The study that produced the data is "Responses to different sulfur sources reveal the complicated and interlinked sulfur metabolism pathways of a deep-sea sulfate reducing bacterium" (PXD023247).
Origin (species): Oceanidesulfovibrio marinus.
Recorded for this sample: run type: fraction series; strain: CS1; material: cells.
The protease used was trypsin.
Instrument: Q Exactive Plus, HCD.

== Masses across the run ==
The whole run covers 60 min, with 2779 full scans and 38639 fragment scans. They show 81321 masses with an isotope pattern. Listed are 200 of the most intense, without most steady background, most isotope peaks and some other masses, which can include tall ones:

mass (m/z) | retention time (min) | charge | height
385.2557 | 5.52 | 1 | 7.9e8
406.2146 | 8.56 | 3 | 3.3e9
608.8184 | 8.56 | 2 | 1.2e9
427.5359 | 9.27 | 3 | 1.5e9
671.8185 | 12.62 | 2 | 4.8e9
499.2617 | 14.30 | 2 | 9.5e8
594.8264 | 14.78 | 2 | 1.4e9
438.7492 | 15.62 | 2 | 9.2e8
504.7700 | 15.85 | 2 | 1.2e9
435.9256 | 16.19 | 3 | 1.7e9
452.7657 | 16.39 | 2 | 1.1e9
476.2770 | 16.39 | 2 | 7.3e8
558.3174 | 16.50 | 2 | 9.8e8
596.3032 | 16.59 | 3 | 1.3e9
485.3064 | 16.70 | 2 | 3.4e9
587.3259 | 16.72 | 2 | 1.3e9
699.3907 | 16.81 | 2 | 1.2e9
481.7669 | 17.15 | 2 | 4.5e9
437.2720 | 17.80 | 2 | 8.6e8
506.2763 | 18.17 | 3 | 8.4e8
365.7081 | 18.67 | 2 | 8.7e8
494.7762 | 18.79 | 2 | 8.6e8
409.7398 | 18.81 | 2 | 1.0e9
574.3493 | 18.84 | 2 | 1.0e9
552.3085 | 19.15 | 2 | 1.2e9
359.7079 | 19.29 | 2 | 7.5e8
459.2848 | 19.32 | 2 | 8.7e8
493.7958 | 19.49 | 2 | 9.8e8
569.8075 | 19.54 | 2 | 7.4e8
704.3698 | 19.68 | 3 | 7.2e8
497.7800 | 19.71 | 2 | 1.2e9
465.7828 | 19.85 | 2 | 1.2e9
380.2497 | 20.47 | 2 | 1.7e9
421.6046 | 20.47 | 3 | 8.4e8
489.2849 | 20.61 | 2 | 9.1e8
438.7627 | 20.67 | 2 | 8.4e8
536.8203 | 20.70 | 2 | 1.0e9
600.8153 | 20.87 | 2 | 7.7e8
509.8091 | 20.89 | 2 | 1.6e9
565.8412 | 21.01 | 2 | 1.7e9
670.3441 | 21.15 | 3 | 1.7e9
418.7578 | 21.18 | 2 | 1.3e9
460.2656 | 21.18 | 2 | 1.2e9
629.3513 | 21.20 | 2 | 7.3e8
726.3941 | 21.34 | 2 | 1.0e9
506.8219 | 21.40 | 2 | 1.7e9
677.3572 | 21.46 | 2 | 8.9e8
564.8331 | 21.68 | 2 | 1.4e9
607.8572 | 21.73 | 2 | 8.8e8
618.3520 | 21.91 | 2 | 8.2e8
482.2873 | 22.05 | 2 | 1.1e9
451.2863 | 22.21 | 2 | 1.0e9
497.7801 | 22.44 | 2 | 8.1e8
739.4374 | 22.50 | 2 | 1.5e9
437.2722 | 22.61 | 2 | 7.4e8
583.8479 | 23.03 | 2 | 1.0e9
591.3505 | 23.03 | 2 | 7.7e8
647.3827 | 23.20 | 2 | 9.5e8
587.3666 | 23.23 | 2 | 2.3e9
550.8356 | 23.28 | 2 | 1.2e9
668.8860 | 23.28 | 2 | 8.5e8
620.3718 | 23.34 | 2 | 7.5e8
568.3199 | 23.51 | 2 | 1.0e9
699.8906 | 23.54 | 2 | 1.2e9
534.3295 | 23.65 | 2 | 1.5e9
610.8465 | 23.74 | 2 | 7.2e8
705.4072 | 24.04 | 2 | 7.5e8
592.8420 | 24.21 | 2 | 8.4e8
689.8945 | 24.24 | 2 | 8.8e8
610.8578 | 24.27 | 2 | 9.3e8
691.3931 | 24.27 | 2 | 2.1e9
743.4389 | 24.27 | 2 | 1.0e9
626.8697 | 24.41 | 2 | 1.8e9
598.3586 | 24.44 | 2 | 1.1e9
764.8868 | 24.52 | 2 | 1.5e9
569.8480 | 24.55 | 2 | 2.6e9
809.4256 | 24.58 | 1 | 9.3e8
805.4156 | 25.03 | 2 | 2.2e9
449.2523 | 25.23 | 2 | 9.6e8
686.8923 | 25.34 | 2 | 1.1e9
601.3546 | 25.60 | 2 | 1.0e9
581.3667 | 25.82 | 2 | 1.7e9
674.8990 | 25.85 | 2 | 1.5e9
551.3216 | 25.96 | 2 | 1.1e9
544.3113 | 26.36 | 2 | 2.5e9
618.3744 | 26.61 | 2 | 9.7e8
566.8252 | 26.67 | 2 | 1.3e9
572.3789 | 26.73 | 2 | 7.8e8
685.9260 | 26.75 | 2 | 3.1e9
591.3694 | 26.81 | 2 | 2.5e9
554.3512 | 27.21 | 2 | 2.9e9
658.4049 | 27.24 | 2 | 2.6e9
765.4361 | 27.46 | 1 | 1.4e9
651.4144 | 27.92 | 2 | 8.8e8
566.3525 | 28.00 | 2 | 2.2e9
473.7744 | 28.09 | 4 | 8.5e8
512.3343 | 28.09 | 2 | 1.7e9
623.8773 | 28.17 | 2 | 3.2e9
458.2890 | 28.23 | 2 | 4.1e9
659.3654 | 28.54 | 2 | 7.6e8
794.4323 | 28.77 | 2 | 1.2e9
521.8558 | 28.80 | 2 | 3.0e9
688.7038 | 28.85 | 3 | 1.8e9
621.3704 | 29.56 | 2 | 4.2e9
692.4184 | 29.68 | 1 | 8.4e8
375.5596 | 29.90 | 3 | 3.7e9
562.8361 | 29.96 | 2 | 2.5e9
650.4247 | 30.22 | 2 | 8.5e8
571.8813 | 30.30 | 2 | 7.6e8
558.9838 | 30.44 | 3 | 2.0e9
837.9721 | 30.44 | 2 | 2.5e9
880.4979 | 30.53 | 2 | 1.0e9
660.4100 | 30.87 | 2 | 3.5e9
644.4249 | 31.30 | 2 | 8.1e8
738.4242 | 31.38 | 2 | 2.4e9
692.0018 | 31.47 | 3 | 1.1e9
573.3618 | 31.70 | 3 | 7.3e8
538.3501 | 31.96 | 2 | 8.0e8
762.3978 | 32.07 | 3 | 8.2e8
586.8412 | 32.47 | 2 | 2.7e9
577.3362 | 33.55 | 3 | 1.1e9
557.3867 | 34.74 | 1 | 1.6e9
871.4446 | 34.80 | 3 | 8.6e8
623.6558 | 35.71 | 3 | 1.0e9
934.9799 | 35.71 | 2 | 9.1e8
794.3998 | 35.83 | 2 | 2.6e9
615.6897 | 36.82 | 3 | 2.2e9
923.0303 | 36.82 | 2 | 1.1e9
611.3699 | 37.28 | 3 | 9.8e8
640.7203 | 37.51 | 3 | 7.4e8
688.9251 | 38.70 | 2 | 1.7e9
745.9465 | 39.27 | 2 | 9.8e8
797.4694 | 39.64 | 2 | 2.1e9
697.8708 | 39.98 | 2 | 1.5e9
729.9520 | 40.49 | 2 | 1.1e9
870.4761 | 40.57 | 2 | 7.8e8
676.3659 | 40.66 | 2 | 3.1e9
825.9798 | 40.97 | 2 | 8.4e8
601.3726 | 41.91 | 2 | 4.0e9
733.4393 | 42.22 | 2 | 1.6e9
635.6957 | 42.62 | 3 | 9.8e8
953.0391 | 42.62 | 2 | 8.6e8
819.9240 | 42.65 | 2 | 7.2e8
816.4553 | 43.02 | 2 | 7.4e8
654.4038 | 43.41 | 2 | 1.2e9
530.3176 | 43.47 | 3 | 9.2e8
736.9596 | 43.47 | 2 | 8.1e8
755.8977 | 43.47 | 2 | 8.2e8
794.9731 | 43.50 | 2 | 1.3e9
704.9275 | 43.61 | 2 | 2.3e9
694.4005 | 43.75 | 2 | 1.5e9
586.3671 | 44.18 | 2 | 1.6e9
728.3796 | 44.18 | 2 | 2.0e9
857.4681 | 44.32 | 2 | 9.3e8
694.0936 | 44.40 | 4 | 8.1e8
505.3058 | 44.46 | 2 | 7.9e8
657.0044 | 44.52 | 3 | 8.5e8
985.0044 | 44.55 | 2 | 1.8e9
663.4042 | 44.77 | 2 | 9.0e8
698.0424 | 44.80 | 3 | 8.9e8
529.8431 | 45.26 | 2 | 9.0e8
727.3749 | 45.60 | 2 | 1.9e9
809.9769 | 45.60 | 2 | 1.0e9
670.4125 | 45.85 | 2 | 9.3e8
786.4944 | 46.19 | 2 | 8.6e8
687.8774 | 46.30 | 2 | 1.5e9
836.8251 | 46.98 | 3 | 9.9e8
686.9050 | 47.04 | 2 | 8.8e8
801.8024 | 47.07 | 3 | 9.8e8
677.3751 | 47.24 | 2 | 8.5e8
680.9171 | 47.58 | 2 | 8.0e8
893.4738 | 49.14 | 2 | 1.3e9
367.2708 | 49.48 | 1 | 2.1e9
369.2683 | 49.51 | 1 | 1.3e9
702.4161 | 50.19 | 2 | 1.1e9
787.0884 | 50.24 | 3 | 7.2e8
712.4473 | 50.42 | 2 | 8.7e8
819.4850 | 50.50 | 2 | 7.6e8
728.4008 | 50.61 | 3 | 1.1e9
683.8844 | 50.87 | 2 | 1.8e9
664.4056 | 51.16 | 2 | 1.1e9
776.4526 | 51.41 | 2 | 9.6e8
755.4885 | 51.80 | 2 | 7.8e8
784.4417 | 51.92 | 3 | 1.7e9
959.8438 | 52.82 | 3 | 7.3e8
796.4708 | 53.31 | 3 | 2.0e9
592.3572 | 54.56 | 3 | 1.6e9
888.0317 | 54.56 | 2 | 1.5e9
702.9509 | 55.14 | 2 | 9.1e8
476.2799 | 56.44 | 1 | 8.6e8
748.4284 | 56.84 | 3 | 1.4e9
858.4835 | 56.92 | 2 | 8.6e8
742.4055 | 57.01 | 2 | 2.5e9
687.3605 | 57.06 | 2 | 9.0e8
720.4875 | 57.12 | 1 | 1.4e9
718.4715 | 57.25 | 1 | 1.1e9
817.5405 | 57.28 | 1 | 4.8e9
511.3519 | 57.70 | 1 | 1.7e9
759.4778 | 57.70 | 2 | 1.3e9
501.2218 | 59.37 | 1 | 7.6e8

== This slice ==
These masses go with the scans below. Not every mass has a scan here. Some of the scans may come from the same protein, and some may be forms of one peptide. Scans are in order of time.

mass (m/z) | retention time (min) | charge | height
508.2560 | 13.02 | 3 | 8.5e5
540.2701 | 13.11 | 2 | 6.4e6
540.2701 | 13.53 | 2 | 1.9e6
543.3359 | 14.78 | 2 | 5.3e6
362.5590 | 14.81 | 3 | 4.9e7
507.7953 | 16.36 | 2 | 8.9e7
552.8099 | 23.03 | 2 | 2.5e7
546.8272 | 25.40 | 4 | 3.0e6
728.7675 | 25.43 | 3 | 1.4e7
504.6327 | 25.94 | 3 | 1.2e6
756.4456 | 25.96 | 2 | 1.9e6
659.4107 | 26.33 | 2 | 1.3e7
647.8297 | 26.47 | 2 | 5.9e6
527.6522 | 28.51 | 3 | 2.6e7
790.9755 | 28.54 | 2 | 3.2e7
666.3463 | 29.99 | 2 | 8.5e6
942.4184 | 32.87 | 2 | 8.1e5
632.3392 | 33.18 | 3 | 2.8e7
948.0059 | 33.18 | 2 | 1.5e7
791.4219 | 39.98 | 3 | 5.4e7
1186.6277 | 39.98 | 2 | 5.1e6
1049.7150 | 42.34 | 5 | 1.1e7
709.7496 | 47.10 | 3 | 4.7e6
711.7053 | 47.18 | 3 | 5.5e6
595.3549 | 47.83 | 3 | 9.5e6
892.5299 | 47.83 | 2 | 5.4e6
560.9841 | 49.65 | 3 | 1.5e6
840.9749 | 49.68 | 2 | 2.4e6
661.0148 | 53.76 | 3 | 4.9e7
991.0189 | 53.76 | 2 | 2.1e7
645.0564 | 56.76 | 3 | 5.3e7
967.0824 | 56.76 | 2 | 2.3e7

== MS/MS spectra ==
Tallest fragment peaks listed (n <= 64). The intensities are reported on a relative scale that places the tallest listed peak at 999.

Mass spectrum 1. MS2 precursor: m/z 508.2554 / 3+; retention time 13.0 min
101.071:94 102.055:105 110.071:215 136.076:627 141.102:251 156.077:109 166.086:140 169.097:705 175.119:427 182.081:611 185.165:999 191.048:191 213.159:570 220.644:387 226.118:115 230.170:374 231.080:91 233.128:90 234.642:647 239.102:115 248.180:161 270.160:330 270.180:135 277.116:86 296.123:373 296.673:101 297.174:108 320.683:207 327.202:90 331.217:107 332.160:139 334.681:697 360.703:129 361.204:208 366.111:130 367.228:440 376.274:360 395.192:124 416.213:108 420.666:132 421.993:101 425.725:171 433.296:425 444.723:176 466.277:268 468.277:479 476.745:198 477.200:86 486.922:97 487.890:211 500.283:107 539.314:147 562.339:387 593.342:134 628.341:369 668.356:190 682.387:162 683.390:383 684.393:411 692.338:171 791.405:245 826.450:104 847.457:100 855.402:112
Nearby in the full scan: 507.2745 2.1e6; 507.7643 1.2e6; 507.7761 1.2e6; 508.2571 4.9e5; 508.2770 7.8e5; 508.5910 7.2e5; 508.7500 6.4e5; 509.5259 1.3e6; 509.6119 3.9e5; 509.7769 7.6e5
Call: [TMT6plex]-THAEYGAM[Oxidation]LER
Certainty: firm
From: Phage portal protein (E8L03_00360, A0ABX6NCI9)
Ion assignments: 102.055: immonium E; 110.071: immonium H; 136.076: immonium Y; 175.119: y1; 230.170: intact tag; 234.642: b2++; 270.160: b3++; 331.217: b1; 334.681: b4++; 416.213: b5++; 444.723: b6++; 468.277: b2; 486.922: precursor-CH4SO+++; 500.283: y4-CH4SO; 539.314: b3; 628.341: y6-CH4SO; 668.356: b4; 692.338: y6; 791.405: y7-CH4SO; 855.402: y7

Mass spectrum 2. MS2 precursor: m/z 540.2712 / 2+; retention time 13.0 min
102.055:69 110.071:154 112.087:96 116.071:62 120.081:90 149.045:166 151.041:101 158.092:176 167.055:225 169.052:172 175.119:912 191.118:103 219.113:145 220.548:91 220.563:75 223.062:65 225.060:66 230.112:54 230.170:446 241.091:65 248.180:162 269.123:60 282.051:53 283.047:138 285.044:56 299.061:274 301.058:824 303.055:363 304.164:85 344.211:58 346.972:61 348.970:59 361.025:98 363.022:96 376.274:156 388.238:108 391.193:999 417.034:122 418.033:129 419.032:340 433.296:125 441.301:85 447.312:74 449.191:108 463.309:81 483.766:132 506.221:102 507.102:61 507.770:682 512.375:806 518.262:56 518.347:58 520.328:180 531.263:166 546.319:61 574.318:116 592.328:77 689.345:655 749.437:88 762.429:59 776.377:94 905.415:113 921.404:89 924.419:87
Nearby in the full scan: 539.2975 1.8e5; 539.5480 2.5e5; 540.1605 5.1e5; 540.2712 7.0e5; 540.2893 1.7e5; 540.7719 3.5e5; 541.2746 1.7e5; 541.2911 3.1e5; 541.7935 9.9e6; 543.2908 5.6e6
Call: [TMT6plex]-GTWN[Deamidated]SER
Certainty: firm
From: MerR family transcriptional regulator (E8L03_00330, A0ABX6NA40)
Ion assignments: 102.055: immonium E; 112.087: immonium R-NH3; 158.092: y1-NH3; 175.119: y1; 230.170: intact tag; 304.164: y2; 388.238: b2; 391.193: y3; 506.221: y4; 531.263: precursor-H2O++; 546.319: a3; 574.318: b3; 689.345: b4; 776.377: b5; 905.415: b6

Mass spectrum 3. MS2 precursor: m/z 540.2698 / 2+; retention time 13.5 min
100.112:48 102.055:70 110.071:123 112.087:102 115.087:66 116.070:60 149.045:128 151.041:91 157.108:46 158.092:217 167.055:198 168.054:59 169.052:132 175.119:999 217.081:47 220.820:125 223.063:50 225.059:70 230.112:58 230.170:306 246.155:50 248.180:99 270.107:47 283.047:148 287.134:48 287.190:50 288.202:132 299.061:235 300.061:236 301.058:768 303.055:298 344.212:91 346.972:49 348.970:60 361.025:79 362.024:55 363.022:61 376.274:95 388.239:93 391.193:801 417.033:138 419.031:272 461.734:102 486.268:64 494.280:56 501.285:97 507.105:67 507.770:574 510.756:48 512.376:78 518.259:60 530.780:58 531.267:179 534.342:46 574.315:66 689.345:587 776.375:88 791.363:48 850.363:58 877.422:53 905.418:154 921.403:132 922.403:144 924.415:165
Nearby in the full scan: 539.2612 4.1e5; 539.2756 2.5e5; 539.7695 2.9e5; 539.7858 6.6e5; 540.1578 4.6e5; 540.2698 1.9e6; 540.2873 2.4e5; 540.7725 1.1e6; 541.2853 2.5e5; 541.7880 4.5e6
Same precursor as scan 2. Shared peaks include that scan's b2, b3, b4, b5, b6, y1 and y3.
Call: [TMT6plex]-GTWN[Deamidated]SER
Certainty: firm
From: MerR family transcriptional regulator (E8L03_00330, A0ABX6NA40)
Ion assignments: 102.055: immonium E; 112.087: immonium R-NH3; 157.108: y1-H2O; 158.092: y1-NH3; 175.119: y1; 230.170: intact tag; 287.134: y2-NH3; 287.190: b1; 388.239: b2; 391.193: y3; 531.267: precursor-H2O++; 574.315: b3; 689.345: b4; 776.375: b5; 877.422: a6; 905.418: b6

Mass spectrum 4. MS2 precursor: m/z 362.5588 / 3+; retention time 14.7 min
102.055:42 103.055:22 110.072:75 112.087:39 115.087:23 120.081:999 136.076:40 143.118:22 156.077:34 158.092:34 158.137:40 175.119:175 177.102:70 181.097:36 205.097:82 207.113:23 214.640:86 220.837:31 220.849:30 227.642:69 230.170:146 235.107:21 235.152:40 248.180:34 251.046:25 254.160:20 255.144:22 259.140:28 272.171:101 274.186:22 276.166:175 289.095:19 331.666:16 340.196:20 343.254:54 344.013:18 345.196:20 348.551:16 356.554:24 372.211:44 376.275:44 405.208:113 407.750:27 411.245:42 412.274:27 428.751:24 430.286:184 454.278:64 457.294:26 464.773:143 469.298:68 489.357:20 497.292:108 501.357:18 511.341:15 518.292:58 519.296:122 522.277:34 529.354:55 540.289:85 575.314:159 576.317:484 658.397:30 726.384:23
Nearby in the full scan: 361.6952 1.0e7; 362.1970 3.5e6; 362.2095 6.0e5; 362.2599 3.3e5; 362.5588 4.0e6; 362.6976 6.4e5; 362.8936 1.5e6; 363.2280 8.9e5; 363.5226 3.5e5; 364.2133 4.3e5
Call: [TMT6plex]-ISVERPR
Certainty: firm
From: Phage portal protein (E8L03_00360, A0ABX6NCI9)
Ion assignments: 102.055: immonium E; 112.087: immonium R-NH3; 158.092: y1-NH3; 175.119: y1; 214.640: y3++; 230.170: intact tag; 254.160: y2-H2O; 255.144: y2-NH3; 272.171: y2; 343.254: b1; 356.554: precursor-H2O+++; 372.211: y6++; 407.750: b5++; 411.245: y3-NH3; 412.274: b2-H2O; 430.286: b2; 501.357: a3; 511.341: b3-H2O; 529.354: b3; 540.289: y4-NH3; 658.397: b4; 726.384: y6-NH3

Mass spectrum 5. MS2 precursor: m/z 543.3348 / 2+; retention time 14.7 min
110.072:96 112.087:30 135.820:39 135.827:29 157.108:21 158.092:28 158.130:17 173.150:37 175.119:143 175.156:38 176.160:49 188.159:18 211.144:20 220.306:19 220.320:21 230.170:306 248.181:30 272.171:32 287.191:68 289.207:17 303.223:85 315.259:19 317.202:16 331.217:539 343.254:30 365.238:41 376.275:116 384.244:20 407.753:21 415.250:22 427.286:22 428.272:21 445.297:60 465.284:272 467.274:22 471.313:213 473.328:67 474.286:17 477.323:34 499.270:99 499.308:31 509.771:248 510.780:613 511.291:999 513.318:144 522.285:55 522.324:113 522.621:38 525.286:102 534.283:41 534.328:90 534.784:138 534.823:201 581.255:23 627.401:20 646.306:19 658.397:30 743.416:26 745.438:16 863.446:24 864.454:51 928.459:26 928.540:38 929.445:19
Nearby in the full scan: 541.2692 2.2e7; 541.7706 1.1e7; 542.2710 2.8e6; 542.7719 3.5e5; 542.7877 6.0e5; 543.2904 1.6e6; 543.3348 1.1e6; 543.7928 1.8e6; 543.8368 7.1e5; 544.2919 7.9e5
Same neutral mass as scan 4, at another charge and at about the same time. The peaks in common include that scan's b1, b4, b5++, y1 and y2.
Call: [TMT6plex]-ISVERPR
Certainty: good
From: Phage portal protein (E8L03_00360, A0ABX6NCI9)
Ion assignments: 112.087: immonium R-NH3; 157.108: y1-H2O; 158.092: y1-NH3; 175.119: y1; 230.170: intact tag; 272.171: y2; 315.259: a1; 343.254: b1; 407.753: b5++; 428.272: y3; 534.328: precursor-H2O++; 534.823: precursor-NH3++; 658.397: b4; 743.416: y6

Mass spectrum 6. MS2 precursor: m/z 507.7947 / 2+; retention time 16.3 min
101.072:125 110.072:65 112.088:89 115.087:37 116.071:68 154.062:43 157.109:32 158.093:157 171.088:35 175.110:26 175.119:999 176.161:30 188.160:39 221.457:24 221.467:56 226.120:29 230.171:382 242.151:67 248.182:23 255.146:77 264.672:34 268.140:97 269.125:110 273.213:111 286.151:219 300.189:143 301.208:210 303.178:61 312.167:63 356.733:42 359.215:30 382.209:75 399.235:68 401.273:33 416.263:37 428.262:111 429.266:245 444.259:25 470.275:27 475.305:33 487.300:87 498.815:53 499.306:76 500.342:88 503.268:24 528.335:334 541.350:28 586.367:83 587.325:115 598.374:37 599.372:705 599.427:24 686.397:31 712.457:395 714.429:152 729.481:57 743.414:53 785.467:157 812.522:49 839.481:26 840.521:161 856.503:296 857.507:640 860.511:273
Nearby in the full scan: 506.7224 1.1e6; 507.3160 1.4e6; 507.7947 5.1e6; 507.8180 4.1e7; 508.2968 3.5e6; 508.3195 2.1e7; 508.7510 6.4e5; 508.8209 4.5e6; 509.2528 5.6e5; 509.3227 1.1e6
Call: [TMT6plex]-EVEVGPR
Certainty: firm
From: Phage portal protein (E8L03_00360, A0ABX6NCI9)
Ion assignments: 112.088: immonium R-NH3; 157.109: y1-H2O; 158.093: y1-NH3; 175.119: y1; 230.171: intact tag; 255.146: y2-NH3; 312.167: y3-NH3; 359.215: b1; 428.262: y4; 587.325: b3; 686.397: b4; 743.414: b5
Another precursor seems to contribute: [TMT6plex]-AQVALQR, 2+, precursor 507.82. Ions: 303.178: y2; 416.263: y3; 429.266: b2; 487.300: y4; 528.335: b3; 586.367: y5; 599.372: b4; 712.457: b5; 714.429: y6; 840.521: b6

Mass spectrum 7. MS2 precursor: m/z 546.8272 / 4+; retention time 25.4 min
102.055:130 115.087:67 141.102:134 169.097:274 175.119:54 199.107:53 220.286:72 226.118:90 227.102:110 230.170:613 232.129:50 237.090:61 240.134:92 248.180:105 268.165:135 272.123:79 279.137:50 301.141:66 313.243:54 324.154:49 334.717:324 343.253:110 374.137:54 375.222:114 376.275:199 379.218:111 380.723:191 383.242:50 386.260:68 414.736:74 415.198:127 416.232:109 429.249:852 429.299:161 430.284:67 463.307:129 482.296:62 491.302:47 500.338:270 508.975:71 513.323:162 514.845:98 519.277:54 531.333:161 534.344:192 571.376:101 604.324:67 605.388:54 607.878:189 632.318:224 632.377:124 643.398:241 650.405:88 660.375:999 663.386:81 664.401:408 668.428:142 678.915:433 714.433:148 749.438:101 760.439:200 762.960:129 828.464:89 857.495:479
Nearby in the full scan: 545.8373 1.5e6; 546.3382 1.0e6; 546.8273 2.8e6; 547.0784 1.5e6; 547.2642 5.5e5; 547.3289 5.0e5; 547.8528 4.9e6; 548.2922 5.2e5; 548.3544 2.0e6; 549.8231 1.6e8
Call: [TMT6plex]-ISTEPAAAK[TMT6plex]PPEASK[TMT6plex]
Certainty: firm
From: MerR family transcriptional regulator (E8L03_00330, A0ABX6NA40)
Ion assignments: 102.055: immonium E; 141.102: internal PA-CO; 169.097: internal PA; 199.107: internal EP-CO; 227.102: internal EP; 230.170: intact tag; 240.134: internal PAA; 324.154: internal PPE; 343.253: b1; 376.275: y1; 380.723: y5++; 429.249: y6++; 429.299: internal AK[TMT6plex]; 430.284: b2; 463.307: y2; 500.338: internal AAK[TMT6plex]; 508.975: y11+++; 513.323: b3-H2O; 531.333: b3; 534.344: y3; 571.376: internal AAAK[TMT6plex]; 607.878: y7++; 632.377: a4; 643.398: y8++; 660.375: b4; 663.386: y4; 664.401: b9++; 668.428: internal PAAAK[TMT6plex]; 678.915: y9++; 714.433: y10++; 760.439: y5; 762.960: y11++; 828.464: b6; 857.495: y6

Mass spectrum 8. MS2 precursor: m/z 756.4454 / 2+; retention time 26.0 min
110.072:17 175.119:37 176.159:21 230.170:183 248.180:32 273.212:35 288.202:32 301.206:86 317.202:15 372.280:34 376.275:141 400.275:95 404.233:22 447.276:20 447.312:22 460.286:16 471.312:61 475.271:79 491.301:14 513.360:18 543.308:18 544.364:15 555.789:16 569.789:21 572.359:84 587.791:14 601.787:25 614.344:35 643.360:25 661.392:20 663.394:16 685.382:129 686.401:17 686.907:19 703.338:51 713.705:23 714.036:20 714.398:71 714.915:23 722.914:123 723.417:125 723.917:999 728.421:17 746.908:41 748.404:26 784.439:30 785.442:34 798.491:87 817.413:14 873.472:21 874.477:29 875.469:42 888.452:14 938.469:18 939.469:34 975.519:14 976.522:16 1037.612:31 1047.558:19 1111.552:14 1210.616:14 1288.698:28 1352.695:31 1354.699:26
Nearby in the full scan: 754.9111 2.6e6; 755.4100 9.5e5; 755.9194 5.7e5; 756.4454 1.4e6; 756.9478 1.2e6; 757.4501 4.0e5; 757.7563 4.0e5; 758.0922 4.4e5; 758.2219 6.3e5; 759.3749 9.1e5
Call: [TMT6plex]-SSAPAAPPIDK[TMT6plex]
Certainty: good
From: MerR family transcriptional regulator (E8L03_00330, A0ABX6NA40)
Ion assignments: 230.170: intact tag; 317.202: b1; 376.275: y1; 404.233: b2; 447.276: a3; 475.271: b3; 491.301: y2; 643.360: b5; 686.401: a6; 714.398: b6; 798.491: y5; 1037.612: y8

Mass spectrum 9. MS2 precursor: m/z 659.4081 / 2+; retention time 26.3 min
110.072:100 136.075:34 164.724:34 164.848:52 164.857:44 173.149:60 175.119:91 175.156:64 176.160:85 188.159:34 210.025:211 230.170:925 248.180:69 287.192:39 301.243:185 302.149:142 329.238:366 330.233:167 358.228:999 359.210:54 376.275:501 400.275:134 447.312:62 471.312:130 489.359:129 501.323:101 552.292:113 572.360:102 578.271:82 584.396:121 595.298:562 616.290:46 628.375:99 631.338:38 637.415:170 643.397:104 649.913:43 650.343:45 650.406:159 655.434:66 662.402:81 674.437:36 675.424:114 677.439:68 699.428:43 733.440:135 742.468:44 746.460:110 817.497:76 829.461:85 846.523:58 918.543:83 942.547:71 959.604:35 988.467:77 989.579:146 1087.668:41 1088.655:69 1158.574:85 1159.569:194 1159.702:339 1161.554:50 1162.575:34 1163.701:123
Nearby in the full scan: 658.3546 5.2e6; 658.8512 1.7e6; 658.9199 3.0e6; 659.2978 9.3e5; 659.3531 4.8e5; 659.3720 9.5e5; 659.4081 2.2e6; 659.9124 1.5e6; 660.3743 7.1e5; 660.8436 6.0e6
Call: [TMT6plex]-VATAAGEIK[TMT6plex]
Certainty: good
From: MerR family transcriptional regulator (E8L03_00330, A0ABX6NA40)
Ion assignments: 230.170: intact tag; 301.243: a1; 329.238: b1; 376.275: y1; 400.275: b2; 489.359: y2; 501.323: b3; 572.360: b4; 643.397: b5; 650.406: precursor-H2O++; 675.424: y4; 746.460: y5; 817.497: y6; 829.461: b7; 918.543: y7; 942.547: b8; 989.579: y8

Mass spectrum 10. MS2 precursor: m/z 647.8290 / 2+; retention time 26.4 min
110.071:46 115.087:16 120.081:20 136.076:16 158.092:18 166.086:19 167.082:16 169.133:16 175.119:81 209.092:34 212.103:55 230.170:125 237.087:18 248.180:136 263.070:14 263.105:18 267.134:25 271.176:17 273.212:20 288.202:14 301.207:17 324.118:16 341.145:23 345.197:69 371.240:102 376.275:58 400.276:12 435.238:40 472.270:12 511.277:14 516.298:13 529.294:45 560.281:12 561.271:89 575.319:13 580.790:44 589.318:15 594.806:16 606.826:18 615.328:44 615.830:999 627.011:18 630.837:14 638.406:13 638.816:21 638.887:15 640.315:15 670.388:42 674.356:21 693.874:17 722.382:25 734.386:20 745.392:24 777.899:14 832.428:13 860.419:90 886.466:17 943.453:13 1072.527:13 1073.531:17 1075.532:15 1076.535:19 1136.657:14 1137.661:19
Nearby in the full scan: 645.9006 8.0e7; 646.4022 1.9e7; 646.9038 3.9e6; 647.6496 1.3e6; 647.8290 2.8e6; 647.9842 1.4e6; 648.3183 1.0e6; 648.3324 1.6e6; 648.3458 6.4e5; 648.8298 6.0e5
Call: [TMT6plex]-DTDLADM[Oxidation]LR
Certainty: firm
From: MerR family transcriptional regulator (E8L03_00330, A0ABX6NA40)
Ion assignments: 158.092: y1-NH3; 175.119: y1; 230.170: intact tag; 271.176: y2-NH3; 288.202: y2; 345.197: b1; 371.240: y3-CH4SO; 435.238: y3; 561.271: b3; 615.830: precursor-CH4SO++; 670.388: y6-CH4SO; 674.356: b4; 734.386: y6; 745.392: b5; 832.428: a6; 860.419: b6; 886.466: y8-CH4SO; 943.453: b7-CH4SO

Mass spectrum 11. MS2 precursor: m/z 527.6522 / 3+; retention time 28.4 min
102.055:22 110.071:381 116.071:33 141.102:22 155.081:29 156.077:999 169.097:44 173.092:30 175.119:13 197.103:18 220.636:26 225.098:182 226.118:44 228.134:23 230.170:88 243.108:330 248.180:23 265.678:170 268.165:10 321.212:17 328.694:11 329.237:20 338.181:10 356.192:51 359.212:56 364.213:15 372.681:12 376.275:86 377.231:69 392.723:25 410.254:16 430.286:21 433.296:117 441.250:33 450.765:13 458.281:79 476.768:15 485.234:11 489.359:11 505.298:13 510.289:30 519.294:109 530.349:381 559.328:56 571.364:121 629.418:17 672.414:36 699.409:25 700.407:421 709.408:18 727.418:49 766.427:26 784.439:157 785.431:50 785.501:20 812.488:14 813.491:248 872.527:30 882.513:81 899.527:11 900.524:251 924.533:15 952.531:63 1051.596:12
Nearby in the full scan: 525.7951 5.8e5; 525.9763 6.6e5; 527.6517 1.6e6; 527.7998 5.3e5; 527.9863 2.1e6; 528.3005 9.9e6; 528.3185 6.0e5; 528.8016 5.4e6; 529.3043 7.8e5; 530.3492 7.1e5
Call: [TMT6plex]-VTEPAGPAVPGK[TMT6plex]
Certainty: firm
From: MerR family transcriptional regulator (E8L03_00330, A0ABX6NA40)
Ion assignments: 102.055: immonium E; 226.118: internal PAG; 230.170: intact tag; 265.678: y3++; 268.165: internal PAV; 329.237: b1; 376.275: y1; 430.286: b2; 433.296: y2; 530.349: y3; 559.328: b3; 629.418: y4; 709.408: b5-H2O; 727.418: b5; 766.427: b6-H2O; 784.439: b6; 924.533: a8; 952.531: b8; 1051.596: b9

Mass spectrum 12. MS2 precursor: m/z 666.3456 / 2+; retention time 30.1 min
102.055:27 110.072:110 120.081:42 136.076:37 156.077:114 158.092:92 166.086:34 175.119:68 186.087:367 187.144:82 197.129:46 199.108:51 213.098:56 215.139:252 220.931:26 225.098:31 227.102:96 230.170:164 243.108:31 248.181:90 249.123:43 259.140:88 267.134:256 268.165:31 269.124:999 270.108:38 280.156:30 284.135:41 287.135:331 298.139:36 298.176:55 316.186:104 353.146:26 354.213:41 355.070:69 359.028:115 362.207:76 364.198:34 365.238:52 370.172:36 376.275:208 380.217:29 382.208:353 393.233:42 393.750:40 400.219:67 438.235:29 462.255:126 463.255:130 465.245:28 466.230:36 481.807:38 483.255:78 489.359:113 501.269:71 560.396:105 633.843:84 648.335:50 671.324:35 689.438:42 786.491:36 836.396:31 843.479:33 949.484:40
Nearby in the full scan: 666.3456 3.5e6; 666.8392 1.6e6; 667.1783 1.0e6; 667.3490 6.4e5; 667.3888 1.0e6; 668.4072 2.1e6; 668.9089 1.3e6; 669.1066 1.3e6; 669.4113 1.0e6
Call: [TMT6plex]-TEDNFLVAGH
Certainty: tentative
From: Bifunctional oligoribonuclease/PAP phosphatase NrnA (E8L03_17500, A0ABX6NLN2), if the peptide is right
Ion assignments: 102.055: immonium E; 110.072: immonium H; 120.081: immonium F; 156.077: y1; 213.098: y2; 230.170: intact tag; 284.135: y3; 671.324: b4-H2O; 836.396: b5; 949.484: b6

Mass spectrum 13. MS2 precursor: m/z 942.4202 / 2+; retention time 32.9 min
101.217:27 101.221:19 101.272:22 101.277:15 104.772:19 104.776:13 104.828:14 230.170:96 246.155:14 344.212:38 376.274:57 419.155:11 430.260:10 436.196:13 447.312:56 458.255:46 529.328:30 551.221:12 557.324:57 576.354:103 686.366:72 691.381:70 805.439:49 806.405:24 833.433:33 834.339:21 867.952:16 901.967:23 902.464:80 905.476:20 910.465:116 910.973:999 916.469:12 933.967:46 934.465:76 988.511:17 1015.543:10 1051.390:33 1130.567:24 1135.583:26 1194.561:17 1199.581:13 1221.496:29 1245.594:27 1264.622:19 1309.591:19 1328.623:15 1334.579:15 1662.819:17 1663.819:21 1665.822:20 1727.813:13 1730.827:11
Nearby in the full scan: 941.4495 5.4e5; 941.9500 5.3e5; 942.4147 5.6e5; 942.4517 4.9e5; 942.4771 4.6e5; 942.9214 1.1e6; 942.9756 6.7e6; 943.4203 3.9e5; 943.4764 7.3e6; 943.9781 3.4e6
Call: YGSEILGLGC[Carbamidomethyl]PADDC[Carbamidomethyl]TR
Certainty: good
From: Bifunctional oligoribonuclease/PAP phosphatase NrnA (E8L03_17500, A0ABX6NLN2)
Ion assignments: 419.155: b4-H2O; 436.196: y3; 551.221: y4; 805.439: a8; 833.433: b8; 834.339: y7; 1051.390: y9; 1221.496: y11; 1334.579: y12

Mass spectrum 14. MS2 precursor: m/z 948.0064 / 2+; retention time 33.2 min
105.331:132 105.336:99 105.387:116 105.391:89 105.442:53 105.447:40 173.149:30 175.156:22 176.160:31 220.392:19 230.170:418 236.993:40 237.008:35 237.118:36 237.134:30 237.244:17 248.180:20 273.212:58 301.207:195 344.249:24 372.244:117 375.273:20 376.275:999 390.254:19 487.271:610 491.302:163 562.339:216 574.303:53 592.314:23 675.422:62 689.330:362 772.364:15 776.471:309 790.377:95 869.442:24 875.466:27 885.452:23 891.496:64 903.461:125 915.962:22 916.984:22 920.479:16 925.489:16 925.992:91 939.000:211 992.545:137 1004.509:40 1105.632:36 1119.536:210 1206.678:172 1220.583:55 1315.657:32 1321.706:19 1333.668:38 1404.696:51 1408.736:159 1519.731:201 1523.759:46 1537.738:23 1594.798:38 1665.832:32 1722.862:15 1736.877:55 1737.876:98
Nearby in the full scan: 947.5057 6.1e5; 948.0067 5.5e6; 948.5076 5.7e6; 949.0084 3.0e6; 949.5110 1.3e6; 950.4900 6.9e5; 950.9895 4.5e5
Call: [TMT6plex]-AADSDTITDTIADK[TMT6plex]
Certainty: firm
From: MerR family transcriptional regulator (E8L03_00330, A0ABX6NA40)
Ion assignments: 230.170: intact tag; 273.212: a1; 301.207: b1; 344.249: a2; 372.244: b2; 376.275: y1; 487.271: b3; 491.302: y2; 562.339: y3; 574.303: b4; 675.422: y4; 689.330: b5; 772.364: b6-H2O; 776.471: y5; 790.377: b6; 875.466: a7; 885.452: b7-H2O; 891.496: y6; 903.461: b7; 939.000: precursor-H2O++; 992.545: y7; 1004.509: b8; 1105.632: y8; 1119.536: b9; 1206.678: y9; 1220.583: b10; 1315.657: b11-H2O; 1321.706: y10; 1333.668: b11; 1404.696: b12; 1408.736: y11; 1519.731: b13; 1523.759: y12; 1594.798: y13

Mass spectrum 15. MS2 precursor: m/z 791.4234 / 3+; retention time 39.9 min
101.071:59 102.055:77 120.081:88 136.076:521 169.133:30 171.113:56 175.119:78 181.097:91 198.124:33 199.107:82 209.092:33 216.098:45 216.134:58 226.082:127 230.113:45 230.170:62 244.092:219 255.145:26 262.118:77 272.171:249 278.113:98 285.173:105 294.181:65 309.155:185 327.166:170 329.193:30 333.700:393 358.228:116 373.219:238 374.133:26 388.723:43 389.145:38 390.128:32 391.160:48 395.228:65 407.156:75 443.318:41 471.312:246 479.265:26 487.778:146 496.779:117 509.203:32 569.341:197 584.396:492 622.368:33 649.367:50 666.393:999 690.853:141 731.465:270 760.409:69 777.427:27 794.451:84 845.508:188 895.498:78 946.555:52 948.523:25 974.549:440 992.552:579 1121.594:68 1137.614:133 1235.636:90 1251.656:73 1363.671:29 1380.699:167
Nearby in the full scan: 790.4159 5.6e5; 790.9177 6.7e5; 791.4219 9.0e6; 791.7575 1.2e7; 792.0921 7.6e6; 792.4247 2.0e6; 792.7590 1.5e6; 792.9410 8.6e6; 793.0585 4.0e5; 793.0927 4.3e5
Call: [TMT6plex]-QIIFNEYNEPTQPPVTPR
Certainty: firm
From: MerR family transcriptional regulator (E8L03_00330, A0ABX6NA40)
Ion assignments: 101.071: immonium Q; 102.055: immonium E; 120.081: immonium F; 136.076: immonium Y; 171.113: internal PT-CO; 175.119: y1; 181.097: internal PT-H2O; 199.107: internal PT; 216.098: internal NE-CO; 226.082: internal NE-H2O; 230.113: internal TQ; 230.170: intact tag; 244.092: internal NE; 255.145: y2-NH3; 262.118: internal FN; 272.171: y2; 278.113: internal YN; 285.173: y5++; 294.181: internal PPV; 309.155: internal PTQ-H2O; 327.166: internal PTQ; 333.700: y6++; 358.228: b1; 373.219: y3; 388.723: y7-H2O++; 389.145: internal NEY-H2O; 391.160: internal FNE; 395.228: internal PPVT; 407.156: internal NEY; 443.318: a2; 471.312: b2; 487.778: y9-H2O++; 496.779: y9++; 569.341: y5; 584.396: b3; 649.367: y6-NH3; 666.393: y6; 690.853: y12-H2O++; 731.465: b4; 777.427: y7-NH3; 794.451: y7; 845.508: b5; 895.498: y8; 946.555: a6; 974.549: b6; 992.552: y9; 1121.594: y10; 1137.614: b7; 1235.636: y11; 1251.656: b8; 1363.671: b9-NH3; 1380.699: b9

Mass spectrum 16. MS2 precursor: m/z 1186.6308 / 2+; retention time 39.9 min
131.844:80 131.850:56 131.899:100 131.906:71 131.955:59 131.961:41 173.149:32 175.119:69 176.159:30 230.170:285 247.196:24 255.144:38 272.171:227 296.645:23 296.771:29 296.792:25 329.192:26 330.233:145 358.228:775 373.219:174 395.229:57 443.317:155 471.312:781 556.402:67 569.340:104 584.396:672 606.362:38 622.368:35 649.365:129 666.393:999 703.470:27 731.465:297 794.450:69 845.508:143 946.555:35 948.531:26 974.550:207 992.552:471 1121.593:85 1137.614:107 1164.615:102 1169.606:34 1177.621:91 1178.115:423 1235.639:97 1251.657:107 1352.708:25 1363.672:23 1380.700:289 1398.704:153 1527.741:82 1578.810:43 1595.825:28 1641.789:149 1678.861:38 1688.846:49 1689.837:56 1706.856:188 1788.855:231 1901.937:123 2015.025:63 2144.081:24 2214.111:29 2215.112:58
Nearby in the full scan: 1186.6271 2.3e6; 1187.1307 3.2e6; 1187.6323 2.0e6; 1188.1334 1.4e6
The same neutral mass as scan 15, in a different charge state and at about the same time. The peaks in common include that scan's y2, y3, y5, y6, y7, y9, y10 and y11.
Call: [TMT6plex]-QIIFNEYNEPTQPPVTPR
Certainty: firm
From: MerR family transcriptional regulator (E8L03_00330, A0ABX6NA40)
Ion assignments: 175.119: y1; 230.170: intact tag; 255.144: y2-NH3; 272.171: y2; 330.233: a1; 358.228: b1; 373.219: y3; 395.229: internal PPVT; 443.317: a2; 471.312: b2; 556.402: a3; 569.340: y5; 584.396: b3; 649.365: y6-NH3; 666.393: y6; 703.470: a4; 731.465: b4; 794.450: y7; 845.508: b5; 946.555: a6; 974.550: b6; 992.552: y9; 1121.593: y10; 1137.614: b7; 1177.621: precursor-H2O++; 1178.115: precursor-NH3++; 1235.639: y11; 1251.657: b8; 1352.708: a9; 1363.672: b9-NH3; 1380.700: b9; 1398.704: y12; 1527.741: y13; 1578.810: b11; 1641.789: y14; 1678.861: a12; 1688.846: b12-H2O; 1689.837: b12-NH3; 1706.856: b12; 1788.855: y15; 1901.937: y16; 2015.025: y17

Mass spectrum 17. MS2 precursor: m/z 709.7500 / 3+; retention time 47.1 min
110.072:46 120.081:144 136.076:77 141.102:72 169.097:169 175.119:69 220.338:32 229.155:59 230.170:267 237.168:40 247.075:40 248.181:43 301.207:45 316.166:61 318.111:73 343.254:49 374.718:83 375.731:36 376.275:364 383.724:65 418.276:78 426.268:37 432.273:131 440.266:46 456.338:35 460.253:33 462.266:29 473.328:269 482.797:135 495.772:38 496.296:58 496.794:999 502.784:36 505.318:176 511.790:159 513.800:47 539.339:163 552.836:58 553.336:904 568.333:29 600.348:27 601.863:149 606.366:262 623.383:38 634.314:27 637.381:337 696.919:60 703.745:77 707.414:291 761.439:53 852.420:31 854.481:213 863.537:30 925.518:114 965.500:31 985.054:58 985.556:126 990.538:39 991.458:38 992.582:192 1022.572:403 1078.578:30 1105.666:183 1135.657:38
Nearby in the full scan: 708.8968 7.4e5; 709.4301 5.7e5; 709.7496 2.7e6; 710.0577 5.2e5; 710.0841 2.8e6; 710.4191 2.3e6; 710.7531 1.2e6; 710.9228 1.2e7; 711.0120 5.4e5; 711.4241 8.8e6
Call: unassigned

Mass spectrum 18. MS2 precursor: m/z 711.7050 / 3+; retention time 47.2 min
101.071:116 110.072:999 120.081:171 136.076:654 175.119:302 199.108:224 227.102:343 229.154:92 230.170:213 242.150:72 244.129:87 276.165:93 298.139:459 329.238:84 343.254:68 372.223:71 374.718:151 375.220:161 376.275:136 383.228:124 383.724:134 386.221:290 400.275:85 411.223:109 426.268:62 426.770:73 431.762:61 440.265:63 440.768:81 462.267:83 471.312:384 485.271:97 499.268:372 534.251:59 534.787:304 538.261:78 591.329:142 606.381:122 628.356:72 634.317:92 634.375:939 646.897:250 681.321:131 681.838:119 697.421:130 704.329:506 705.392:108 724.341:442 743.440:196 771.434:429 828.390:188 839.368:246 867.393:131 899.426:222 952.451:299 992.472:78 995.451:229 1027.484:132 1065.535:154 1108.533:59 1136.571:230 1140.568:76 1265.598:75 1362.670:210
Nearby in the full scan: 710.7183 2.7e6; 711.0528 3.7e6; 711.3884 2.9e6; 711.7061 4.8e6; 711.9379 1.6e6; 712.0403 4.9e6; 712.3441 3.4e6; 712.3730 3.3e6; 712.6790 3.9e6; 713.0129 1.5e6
Call: [TMT6plex]-VAAYHPEAILDWAYER
Certainty: firm
From: Phage portal protein (E8L03_00360, A0ABX6NCI9)
Ion assignments: 110.072: immonium H; 136.076: immonium Y; 175.119: y1; 199.108: internal PE-CO; 227.102: internal PE; 230.170: intact tag; 298.139: internal PEA; 329.238: b1; 386.221: b5++; 400.275: b2; 411.223: internal PEAI; 471.312: b3; 499.268: b7++; 534.787: b8++; 538.261: y4; 591.329: b9++; 606.381: a4; 634.375: b4; 681.838: y11++; 724.341: y5; 743.440: a5; 771.434: b5; 839.368: y6; 952.451: y7; 1065.535: y8; 1136.571: y9; 1362.670: y11

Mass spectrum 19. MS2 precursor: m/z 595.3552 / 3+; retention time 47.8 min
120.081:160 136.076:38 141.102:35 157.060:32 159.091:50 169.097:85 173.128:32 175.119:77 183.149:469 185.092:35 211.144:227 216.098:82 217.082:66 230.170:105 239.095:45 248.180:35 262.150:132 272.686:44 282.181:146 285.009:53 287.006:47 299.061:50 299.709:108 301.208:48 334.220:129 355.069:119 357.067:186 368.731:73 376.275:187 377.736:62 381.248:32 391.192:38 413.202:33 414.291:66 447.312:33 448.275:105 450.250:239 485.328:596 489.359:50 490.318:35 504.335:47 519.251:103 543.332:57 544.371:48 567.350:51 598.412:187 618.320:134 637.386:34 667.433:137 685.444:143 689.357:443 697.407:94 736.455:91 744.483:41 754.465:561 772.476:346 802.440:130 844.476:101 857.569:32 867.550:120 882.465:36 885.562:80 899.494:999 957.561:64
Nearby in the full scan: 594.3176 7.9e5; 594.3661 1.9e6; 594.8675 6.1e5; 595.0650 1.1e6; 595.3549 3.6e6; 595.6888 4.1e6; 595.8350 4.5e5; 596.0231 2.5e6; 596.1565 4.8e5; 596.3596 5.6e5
Call: [TMT6plex]-ALAISSIPIAVQESR
Certainty: firm
From: MerR family transcriptional regulator (E8L03_00330, A0ABX6NA40)
Ion assignments: 175.119: y1; 183.149: internal IP-CO; 211.144: internal IP; 217.082: internal ES; 230.170: intact tag; 262.150: y2; 282.181: internal PIA; 301.208: b1; 381.248: internal PIAV; 391.192: y3; 414.291: b2; 450.250: y8++; 485.328: b3; 519.251: y4; 598.412: b4; 618.320: y5; 667.433: b5-H2O; 685.444: b5; 689.357: y6; 744.483: a6; 754.465: b6-H2O; 772.476: b6; 802.440: y7; 857.569: a7; 867.550: b7-H2O; 882.465: y8-NH3; 885.562: b7; 899.494: y8

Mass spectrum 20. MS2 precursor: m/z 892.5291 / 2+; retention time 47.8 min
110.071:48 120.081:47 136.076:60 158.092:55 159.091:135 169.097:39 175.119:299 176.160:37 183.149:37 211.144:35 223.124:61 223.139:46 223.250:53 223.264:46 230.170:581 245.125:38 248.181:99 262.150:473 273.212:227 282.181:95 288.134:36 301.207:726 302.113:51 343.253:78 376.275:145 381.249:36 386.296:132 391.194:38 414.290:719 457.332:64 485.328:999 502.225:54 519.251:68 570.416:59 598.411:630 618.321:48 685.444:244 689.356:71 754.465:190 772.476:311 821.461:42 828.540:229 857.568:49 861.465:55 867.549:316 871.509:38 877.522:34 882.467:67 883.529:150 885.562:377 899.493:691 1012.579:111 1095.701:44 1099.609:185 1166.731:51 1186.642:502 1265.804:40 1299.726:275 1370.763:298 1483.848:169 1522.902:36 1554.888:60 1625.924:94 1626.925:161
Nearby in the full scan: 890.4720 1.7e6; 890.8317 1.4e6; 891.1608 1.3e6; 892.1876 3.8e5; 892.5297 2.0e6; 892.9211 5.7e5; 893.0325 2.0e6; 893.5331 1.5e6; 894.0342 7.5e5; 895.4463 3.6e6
The same neutral mass as scan 19, at another charge and at about the same time. Shared peaks include that scan's b7, y1, y2, y3, y4, y5, y6 and y8.
Call: [TMT6plex]-ALAISSIPIAVQESR
Certainty: firm
From: MerR family transcriptional regulator (E8L03_00330, A0ABX6NA40)
Ion assignments: 158.092: y1-NH3; 175.119: y1; 183.149: internal IP-CO; 211.144: internal IP; 230.170: intact tag; 245.125: y2-NH3; 262.150: y2; 273.212: a1; 282.181: internal PIA; 301.207: b1; 381.249: internal PIAV; 386.296: a2; 391.194: y3; 414.290: b2; 457.332: a3; 485.328: b3; 502.225: y4-NH3; 519.251: y4; 570.416: a4; 598.411: b4; 618.321: y5; 685.444: b5; 689.356: y6; 754.465: b6-H2O; 772.476: b6; 857.568: a7; 867.549: b7-H2O; 882.467: y8-NH3; 883.529: precursor-H2O++; 885.562: b7; 899.493: y8; 1012.579: y9; 1095.701: b9; 1099.609: y10; 1166.731: b10; 1186.642: y11; 1265.804: b11; 1299.726: y12; 1370.763: y13; 1483.848: y14; 1522.902: b13

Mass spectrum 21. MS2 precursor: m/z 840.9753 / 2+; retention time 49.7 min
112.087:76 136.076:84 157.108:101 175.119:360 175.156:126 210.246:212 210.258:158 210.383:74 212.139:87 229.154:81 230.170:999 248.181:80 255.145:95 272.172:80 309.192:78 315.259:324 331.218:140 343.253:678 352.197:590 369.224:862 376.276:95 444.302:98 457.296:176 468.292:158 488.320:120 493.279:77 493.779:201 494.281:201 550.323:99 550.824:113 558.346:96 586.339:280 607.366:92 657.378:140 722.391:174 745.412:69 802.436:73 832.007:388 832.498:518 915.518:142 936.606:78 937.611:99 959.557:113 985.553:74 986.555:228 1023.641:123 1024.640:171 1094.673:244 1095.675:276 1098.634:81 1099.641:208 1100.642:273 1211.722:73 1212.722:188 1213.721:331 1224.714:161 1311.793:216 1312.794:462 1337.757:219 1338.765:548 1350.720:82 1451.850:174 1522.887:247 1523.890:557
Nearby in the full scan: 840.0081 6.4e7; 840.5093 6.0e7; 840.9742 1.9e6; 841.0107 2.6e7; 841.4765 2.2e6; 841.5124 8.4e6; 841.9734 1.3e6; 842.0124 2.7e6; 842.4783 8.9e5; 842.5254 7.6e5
Call: [TMT6plex]-TLYDASAIELLSR
Certainty: good
From: MerR family transcriptional regulator (E8L03_00330, A0ABX6NA40)
Ion assignments: 112.087: immonium R-NH3; 136.076: immonium Y; 157.108: y1-H2O; 175.119: y1; 230.170: intact tag; 331.218: b1; 444.302: b2; 488.320: y4; 607.366: b3; 722.391: b4; 959.557: y9; 1350.720: y12
Another precursor seems to contribute: [TMT6plex]-LNEASGLALIVPPR, 2+, precursor 840.01. Ions: 272.172: y2; 369.224: y3; 457.296: b2; 468.292: y4; 586.339: b3; 657.378: b4; 985.553: b8; 1098.634: b9; 1211.722: b10

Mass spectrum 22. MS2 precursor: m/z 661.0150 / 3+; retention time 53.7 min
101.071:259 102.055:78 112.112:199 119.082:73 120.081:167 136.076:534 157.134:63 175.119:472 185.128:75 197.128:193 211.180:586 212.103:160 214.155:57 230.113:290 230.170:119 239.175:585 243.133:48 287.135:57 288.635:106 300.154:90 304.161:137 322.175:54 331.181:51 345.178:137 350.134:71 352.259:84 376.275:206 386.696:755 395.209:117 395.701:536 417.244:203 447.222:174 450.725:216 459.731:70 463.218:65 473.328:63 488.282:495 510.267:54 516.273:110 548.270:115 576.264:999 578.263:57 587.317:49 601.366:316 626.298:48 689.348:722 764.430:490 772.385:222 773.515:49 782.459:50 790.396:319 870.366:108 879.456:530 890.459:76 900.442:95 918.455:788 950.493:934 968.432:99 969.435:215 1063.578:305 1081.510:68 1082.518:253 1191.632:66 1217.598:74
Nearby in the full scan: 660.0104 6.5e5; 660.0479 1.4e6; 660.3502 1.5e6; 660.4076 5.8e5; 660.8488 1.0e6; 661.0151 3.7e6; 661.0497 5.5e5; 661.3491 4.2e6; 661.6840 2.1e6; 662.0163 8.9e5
Call: [TMT6plex]-GC[Carbamidomethyl]ELTQIADYLALER
Certainty: firm
From: MerR family transcriptional regulator (E8L03_00330, A0ABX6NA40)
Ion assignments: 101.071: immonium Q; 102.055: immonium E; 136.076: immonium Y; 157.134: internal IA-CO; 175.119: y1; 185.128: internal IA; 212.103: internal TQ-H2O; 230.113: internal TQ; 230.170: intact tag; 243.133: internal EL; 287.135: y2-NH3; 300.154: internal IAD; 304.161: y2; 350.134: internal ADY; 417.244: y3; 447.222: b2; 463.218: internal IADY; 488.282: y4; 548.270: a3; 576.264: b3; 587.317: y10-H2O++; 601.366: y5; 689.348: b4; 764.430: y6; 772.385: b5-H2O; 790.396: b5; 879.456: y7; 890.459: a6; 900.442: b6-H2O; 918.455: b6; 950.493: y8; 1063.578: y9; 1191.632: y10; 1217.598: b9

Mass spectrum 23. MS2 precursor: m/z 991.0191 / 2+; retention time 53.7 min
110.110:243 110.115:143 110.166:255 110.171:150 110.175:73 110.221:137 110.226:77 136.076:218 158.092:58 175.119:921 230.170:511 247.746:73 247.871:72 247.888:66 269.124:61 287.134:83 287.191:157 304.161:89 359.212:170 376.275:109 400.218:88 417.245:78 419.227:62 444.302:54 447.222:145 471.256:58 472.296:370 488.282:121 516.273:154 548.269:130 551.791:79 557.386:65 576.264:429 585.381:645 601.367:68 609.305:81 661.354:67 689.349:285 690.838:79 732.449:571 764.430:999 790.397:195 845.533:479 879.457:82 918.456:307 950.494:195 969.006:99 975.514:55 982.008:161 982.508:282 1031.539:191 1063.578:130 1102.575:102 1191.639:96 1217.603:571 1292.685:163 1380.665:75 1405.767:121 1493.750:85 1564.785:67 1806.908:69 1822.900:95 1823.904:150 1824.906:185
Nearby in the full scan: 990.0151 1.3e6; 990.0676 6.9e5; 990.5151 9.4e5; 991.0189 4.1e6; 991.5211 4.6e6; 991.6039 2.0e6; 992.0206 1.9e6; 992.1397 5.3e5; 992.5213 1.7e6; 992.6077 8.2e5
Same neutral mass as scan 22, at another charge and at about the same time. The peaks in common include that scan's y3, y4, y5, y6, y7, y8, y9 and y10.
Call: [TMT6plex]-GC[Carbamidomethyl]ELTQIADYLALER
Certainty: firm
From: MerR family transcriptional regulator (E8L03_00330, A0ABX6NA40)
Ion assignments: 136.076: immonium Y; 158.092: y1-NH3; 175.119: y1; 230.170: intact tag; 287.134: y2-NH3; 287.191: b1; 304.161: y2; 400.218: y3-NH3; 417.245: y3; 419.227: a2; 447.222: b2; 471.256: y4-NH3; 488.282: y4; 548.269: a3; 576.264: b3; 601.367: y5; 661.354: a4; 689.349: b4; 764.430: y6; 790.397: b5; 879.457: y7; 918.456: b6; 950.494: y8; 982.008: precursor-H2O++; 982.508: precursor-NH3++; 1031.539: b7; 1063.578: y9; 1102.575: b8; 1191.639: y10; 1217.603: b9; 1292.685: y11; 1380.665: b10; 1405.767: y12; 1493.750: b11; 1564.785: b12; 1806.908: b14

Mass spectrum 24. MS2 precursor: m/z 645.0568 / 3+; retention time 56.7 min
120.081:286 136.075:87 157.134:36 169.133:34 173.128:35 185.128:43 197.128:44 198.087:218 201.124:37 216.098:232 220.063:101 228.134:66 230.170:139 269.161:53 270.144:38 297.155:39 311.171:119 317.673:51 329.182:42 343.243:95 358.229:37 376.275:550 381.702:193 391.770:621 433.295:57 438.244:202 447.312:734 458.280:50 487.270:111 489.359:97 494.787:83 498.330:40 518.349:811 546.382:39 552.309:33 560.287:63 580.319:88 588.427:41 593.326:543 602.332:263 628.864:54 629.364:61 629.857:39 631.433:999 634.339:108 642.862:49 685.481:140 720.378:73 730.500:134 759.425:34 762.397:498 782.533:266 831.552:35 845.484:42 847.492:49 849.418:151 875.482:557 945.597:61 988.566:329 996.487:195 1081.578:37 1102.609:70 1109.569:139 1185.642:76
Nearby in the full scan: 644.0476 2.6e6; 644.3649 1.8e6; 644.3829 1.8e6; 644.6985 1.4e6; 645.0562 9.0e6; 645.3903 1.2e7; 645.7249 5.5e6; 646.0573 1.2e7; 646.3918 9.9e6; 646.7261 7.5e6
Call: [TMT6plex]-QEFQLLNTVLAAK[TMT6plex]
Certainty: firm
From: Phage portal protein (E8L03_00360, A0ABX6NCI9)
Ion assignments: 120.081: immonium F; 157.134: internal LA-CO; 173.128: internal TV-CO; 185.128: internal LA; 198.087: internal NT-H2O; 201.124: internal TV; 216.098: internal NT; 228.134: internal LN; 230.170: intact tag; 311.171: internal LNT-H2O; 329.182: internal LNT; 358.229: b1; 376.275: y1; 447.312: y2; 487.270: b2; 518.349: y3; 631.433: y4; 634.339: b3; 730.500: y5; 762.397: b4; 831.552: y6; 847.492: a5; 875.482: b5; 945.597: y7; 988.566: b6; 1102.609: b7; 1185.642: b8-H2O

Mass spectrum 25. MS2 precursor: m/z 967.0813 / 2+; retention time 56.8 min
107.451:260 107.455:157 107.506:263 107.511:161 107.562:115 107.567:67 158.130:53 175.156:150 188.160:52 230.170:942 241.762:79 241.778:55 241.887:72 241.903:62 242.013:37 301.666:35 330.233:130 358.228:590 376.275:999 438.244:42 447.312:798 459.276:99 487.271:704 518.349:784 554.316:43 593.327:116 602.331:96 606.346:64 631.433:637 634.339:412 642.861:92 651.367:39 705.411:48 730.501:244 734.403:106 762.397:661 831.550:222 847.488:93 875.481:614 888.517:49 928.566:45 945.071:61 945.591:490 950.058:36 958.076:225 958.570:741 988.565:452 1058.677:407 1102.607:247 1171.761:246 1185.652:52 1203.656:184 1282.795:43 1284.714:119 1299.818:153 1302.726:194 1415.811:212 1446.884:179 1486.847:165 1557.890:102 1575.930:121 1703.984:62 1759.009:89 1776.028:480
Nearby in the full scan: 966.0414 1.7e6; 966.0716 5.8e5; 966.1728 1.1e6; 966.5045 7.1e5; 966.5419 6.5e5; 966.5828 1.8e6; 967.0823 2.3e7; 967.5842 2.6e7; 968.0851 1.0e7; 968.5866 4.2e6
The same neutral mass as scan 24, in a different charge state and at about the same time. Recurring here: scan 24's b7, y1, y2, y3, y4, y5, y6 and y7.
Call: [TMT6plex]-QEFQLLNTVLAAK[TMT6plex]
Certainty: firm
From: Phage portal protein (E8L03_00360, A0ABX6NCI9)
Ion assignments: 230.170: intact tag; 330.233: a1; 358.228: b1; 376.275: y1; 447.312: y2; 459.276: a2; 487.271: b2; 518.349: y3; 606.346: a3; 631.433: y4; 634.339: b3; 730.501: y5; 734.403: a4; 762.397: b4; 831.550: y6; 847.488: a5; 875.481: b5; 928.566: y7-NH3; 945.591: y7; 958.076: precursor-H2O++; 958.570: precursor-NH3++; 988.565: b6; 1058.677: y8; 1102.607: b7; 1171.761: y9; 1185.652: b8-H2O; 1203.656: b8; 1282.795: y10-NH3; 1284.714: b9-H2O; 1299.818: y10; 1302.726: b9; 1415.811: b10; 1446.884: y11; 1486.847: b11; 1557.890: b12; 1575.930: y12

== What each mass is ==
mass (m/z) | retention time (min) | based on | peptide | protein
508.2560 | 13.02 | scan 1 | [TMT6plex]-THAEYGAM[Oxidation]LER | Phage portal protein (A0ABX6NCI9)
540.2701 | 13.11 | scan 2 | [TMT6plex]-GTWN[Deamidated]SER | MerR family transcriptional regulator (A0ABX6NA40)
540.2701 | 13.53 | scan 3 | [TMT6plex]-GTWN[Deamidated]SER | MerR family transcriptional regulator (A0ABX6NA40)
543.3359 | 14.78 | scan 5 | [TMT6plex]-ISVERPR | Phage portal protein (A0ABX6NCI9)
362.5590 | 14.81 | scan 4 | [TMT6plex]-ISVERPR | Phage portal protein (A0ABX6NCI9)
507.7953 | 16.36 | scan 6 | [TMT6plex]-EVEVGPR | Phage portal protein (A0ABX6NCI9)
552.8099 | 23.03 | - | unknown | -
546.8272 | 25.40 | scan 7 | [TMT6plex]-ISTEPAAAK[TMT6plex]PPEASK[TMT6plex] | MerR family transcriptional regulator (A0ABX6NA40)
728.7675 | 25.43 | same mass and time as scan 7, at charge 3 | [TMT6plex]-ISTEPAAAK[TMT6plex]PPEASK[TMT6plex] | MerR family transcriptional regulator (A0ABX6NA40)
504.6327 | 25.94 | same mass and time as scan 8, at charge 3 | [TMT6plex]-SSAPAAPPIDK[TMT6plex] | MerR family transcriptional regulator (A0ABX6NA40)
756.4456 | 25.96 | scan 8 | [TMT6plex]-SSAPAAPPIDK[TMT6plex] | MerR family transcriptional regulator (A0ABX6NA40)
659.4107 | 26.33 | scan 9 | [TMT6plex]-VATAAGEIK[TMT6plex] | MerR family transcriptional regulator (A0ABX6NA40)
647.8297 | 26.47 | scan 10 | [TMT6plex]-DTDLADM[Oxidation]LR | MerR family transcriptional regulator (A0ABX6NA40)
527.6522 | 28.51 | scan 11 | [TMT6plex]-VTEPAGPAVPGK[TMT6plex] | MerR family transcriptional regulator (A0ABX6NA40)
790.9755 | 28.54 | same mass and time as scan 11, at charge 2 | [TMT6plex]-VTEPAGPAVPGK[TMT6plex] | MerR family transcriptional regulator (A0ABX6NA40)
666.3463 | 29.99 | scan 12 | [TMT6plex]-TEDNFLVAGH (uncertain) | Bifunctional oligoribonuclease/PAP phosphatase NrnA (A0ABX6NLN2), if the peptide is right
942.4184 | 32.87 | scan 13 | YGSEILGLGC[Carbamidomethyl]PADDC[Carbamidomethyl]TR | Bifunctional oligoribonuclease/PAP phosphatase NrnA (A0ABX6NLN2)
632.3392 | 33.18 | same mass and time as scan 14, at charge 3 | [TMT6plex]-AADSDTITDTIADK[TMT6plex] | MerR family transcriptional regulator (A0ABX6NA40)
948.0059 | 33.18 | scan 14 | [TMT6plex]-AADSDTITDTIADK[TMT6plex] | MerR family transcriptional regulator (A0ABX6NA40)
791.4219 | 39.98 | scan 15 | [TMT6plex]-QIIFNEYNEPTQPPVTPR | MerR family transcriptional regulator (A0ABX6NA40)
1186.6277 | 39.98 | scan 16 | [TMT6plex]-QIIFNEYNEPTQPPVTPR | MerR family transcriptional regulator (A0ABX6NA40)
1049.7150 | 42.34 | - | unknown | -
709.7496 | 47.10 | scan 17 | unknown | -
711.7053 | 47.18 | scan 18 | [TMT6plex]-VAAYHPEAILDWAYER | Phage portal protein (A0ABX6NCI9)
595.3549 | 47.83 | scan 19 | [TMT6plex]-ALAISSIPIAVQESR | MerR family transcriptional regulator (A0ABX6NA40)
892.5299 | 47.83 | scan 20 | [TMT6plex]-ALAISSIPIAVQESR | MerR family transcriptional regulator (A0ABX6NA40)
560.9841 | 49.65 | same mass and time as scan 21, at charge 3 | [TMT6plex]-TLYDASAIELLSR | MerR family transcriptional regulator (A0ABX6NA40)
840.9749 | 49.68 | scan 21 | [TMT6plex]-TLYDASAIELLSR | MerR family transcriptional regulator (A0ABX6NA40)
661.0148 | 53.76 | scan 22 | [TMT6plex]-GC[Carbamidomethyl]ELTQIADYLALER | MerR family transcriptional regulator (A0ABX6NA40)
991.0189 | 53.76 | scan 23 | [TMT6plex]-GC[Carbamidomethyl]ELTQIADYLALER | MerR family transcriptional regulator (A0ABX6NA40)
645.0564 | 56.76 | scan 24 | [TMT6plex]-QEFQLLNTVLAAK[TMT6plex] | Phage portal protein (A0ABX6NCI9)
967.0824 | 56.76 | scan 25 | [TMT6plex]-QEFQLLNTVLAAK[TMT6plex] | Phage portal protein (A0ABX6NCI9)

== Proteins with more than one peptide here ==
- Scans 1, 4, 5, 6, 18, 24 and 25: 5 peptides of Phage portal protein (E8L03_00360, A0ABX6NCI9). These scans cover residues 9-19, 149-164, 285-291, 357-369 and 397-403 of its 462 residues.
- Scans 2, 3, 7, 8, 9, 10, 11, 14, 15, 16, 19, 20, 21, 22 and 23: 11 peptides of MerR family transcriptional regulator (E8L03_00330, A0ABX6NA40). These scans cover residues 42-54, 88-96, 150-164, 187-197, 790-801, 854-862, 904-917, 995-1009, 1132-1149, 1162-1176 and 1184-1190 of its 1225 residues.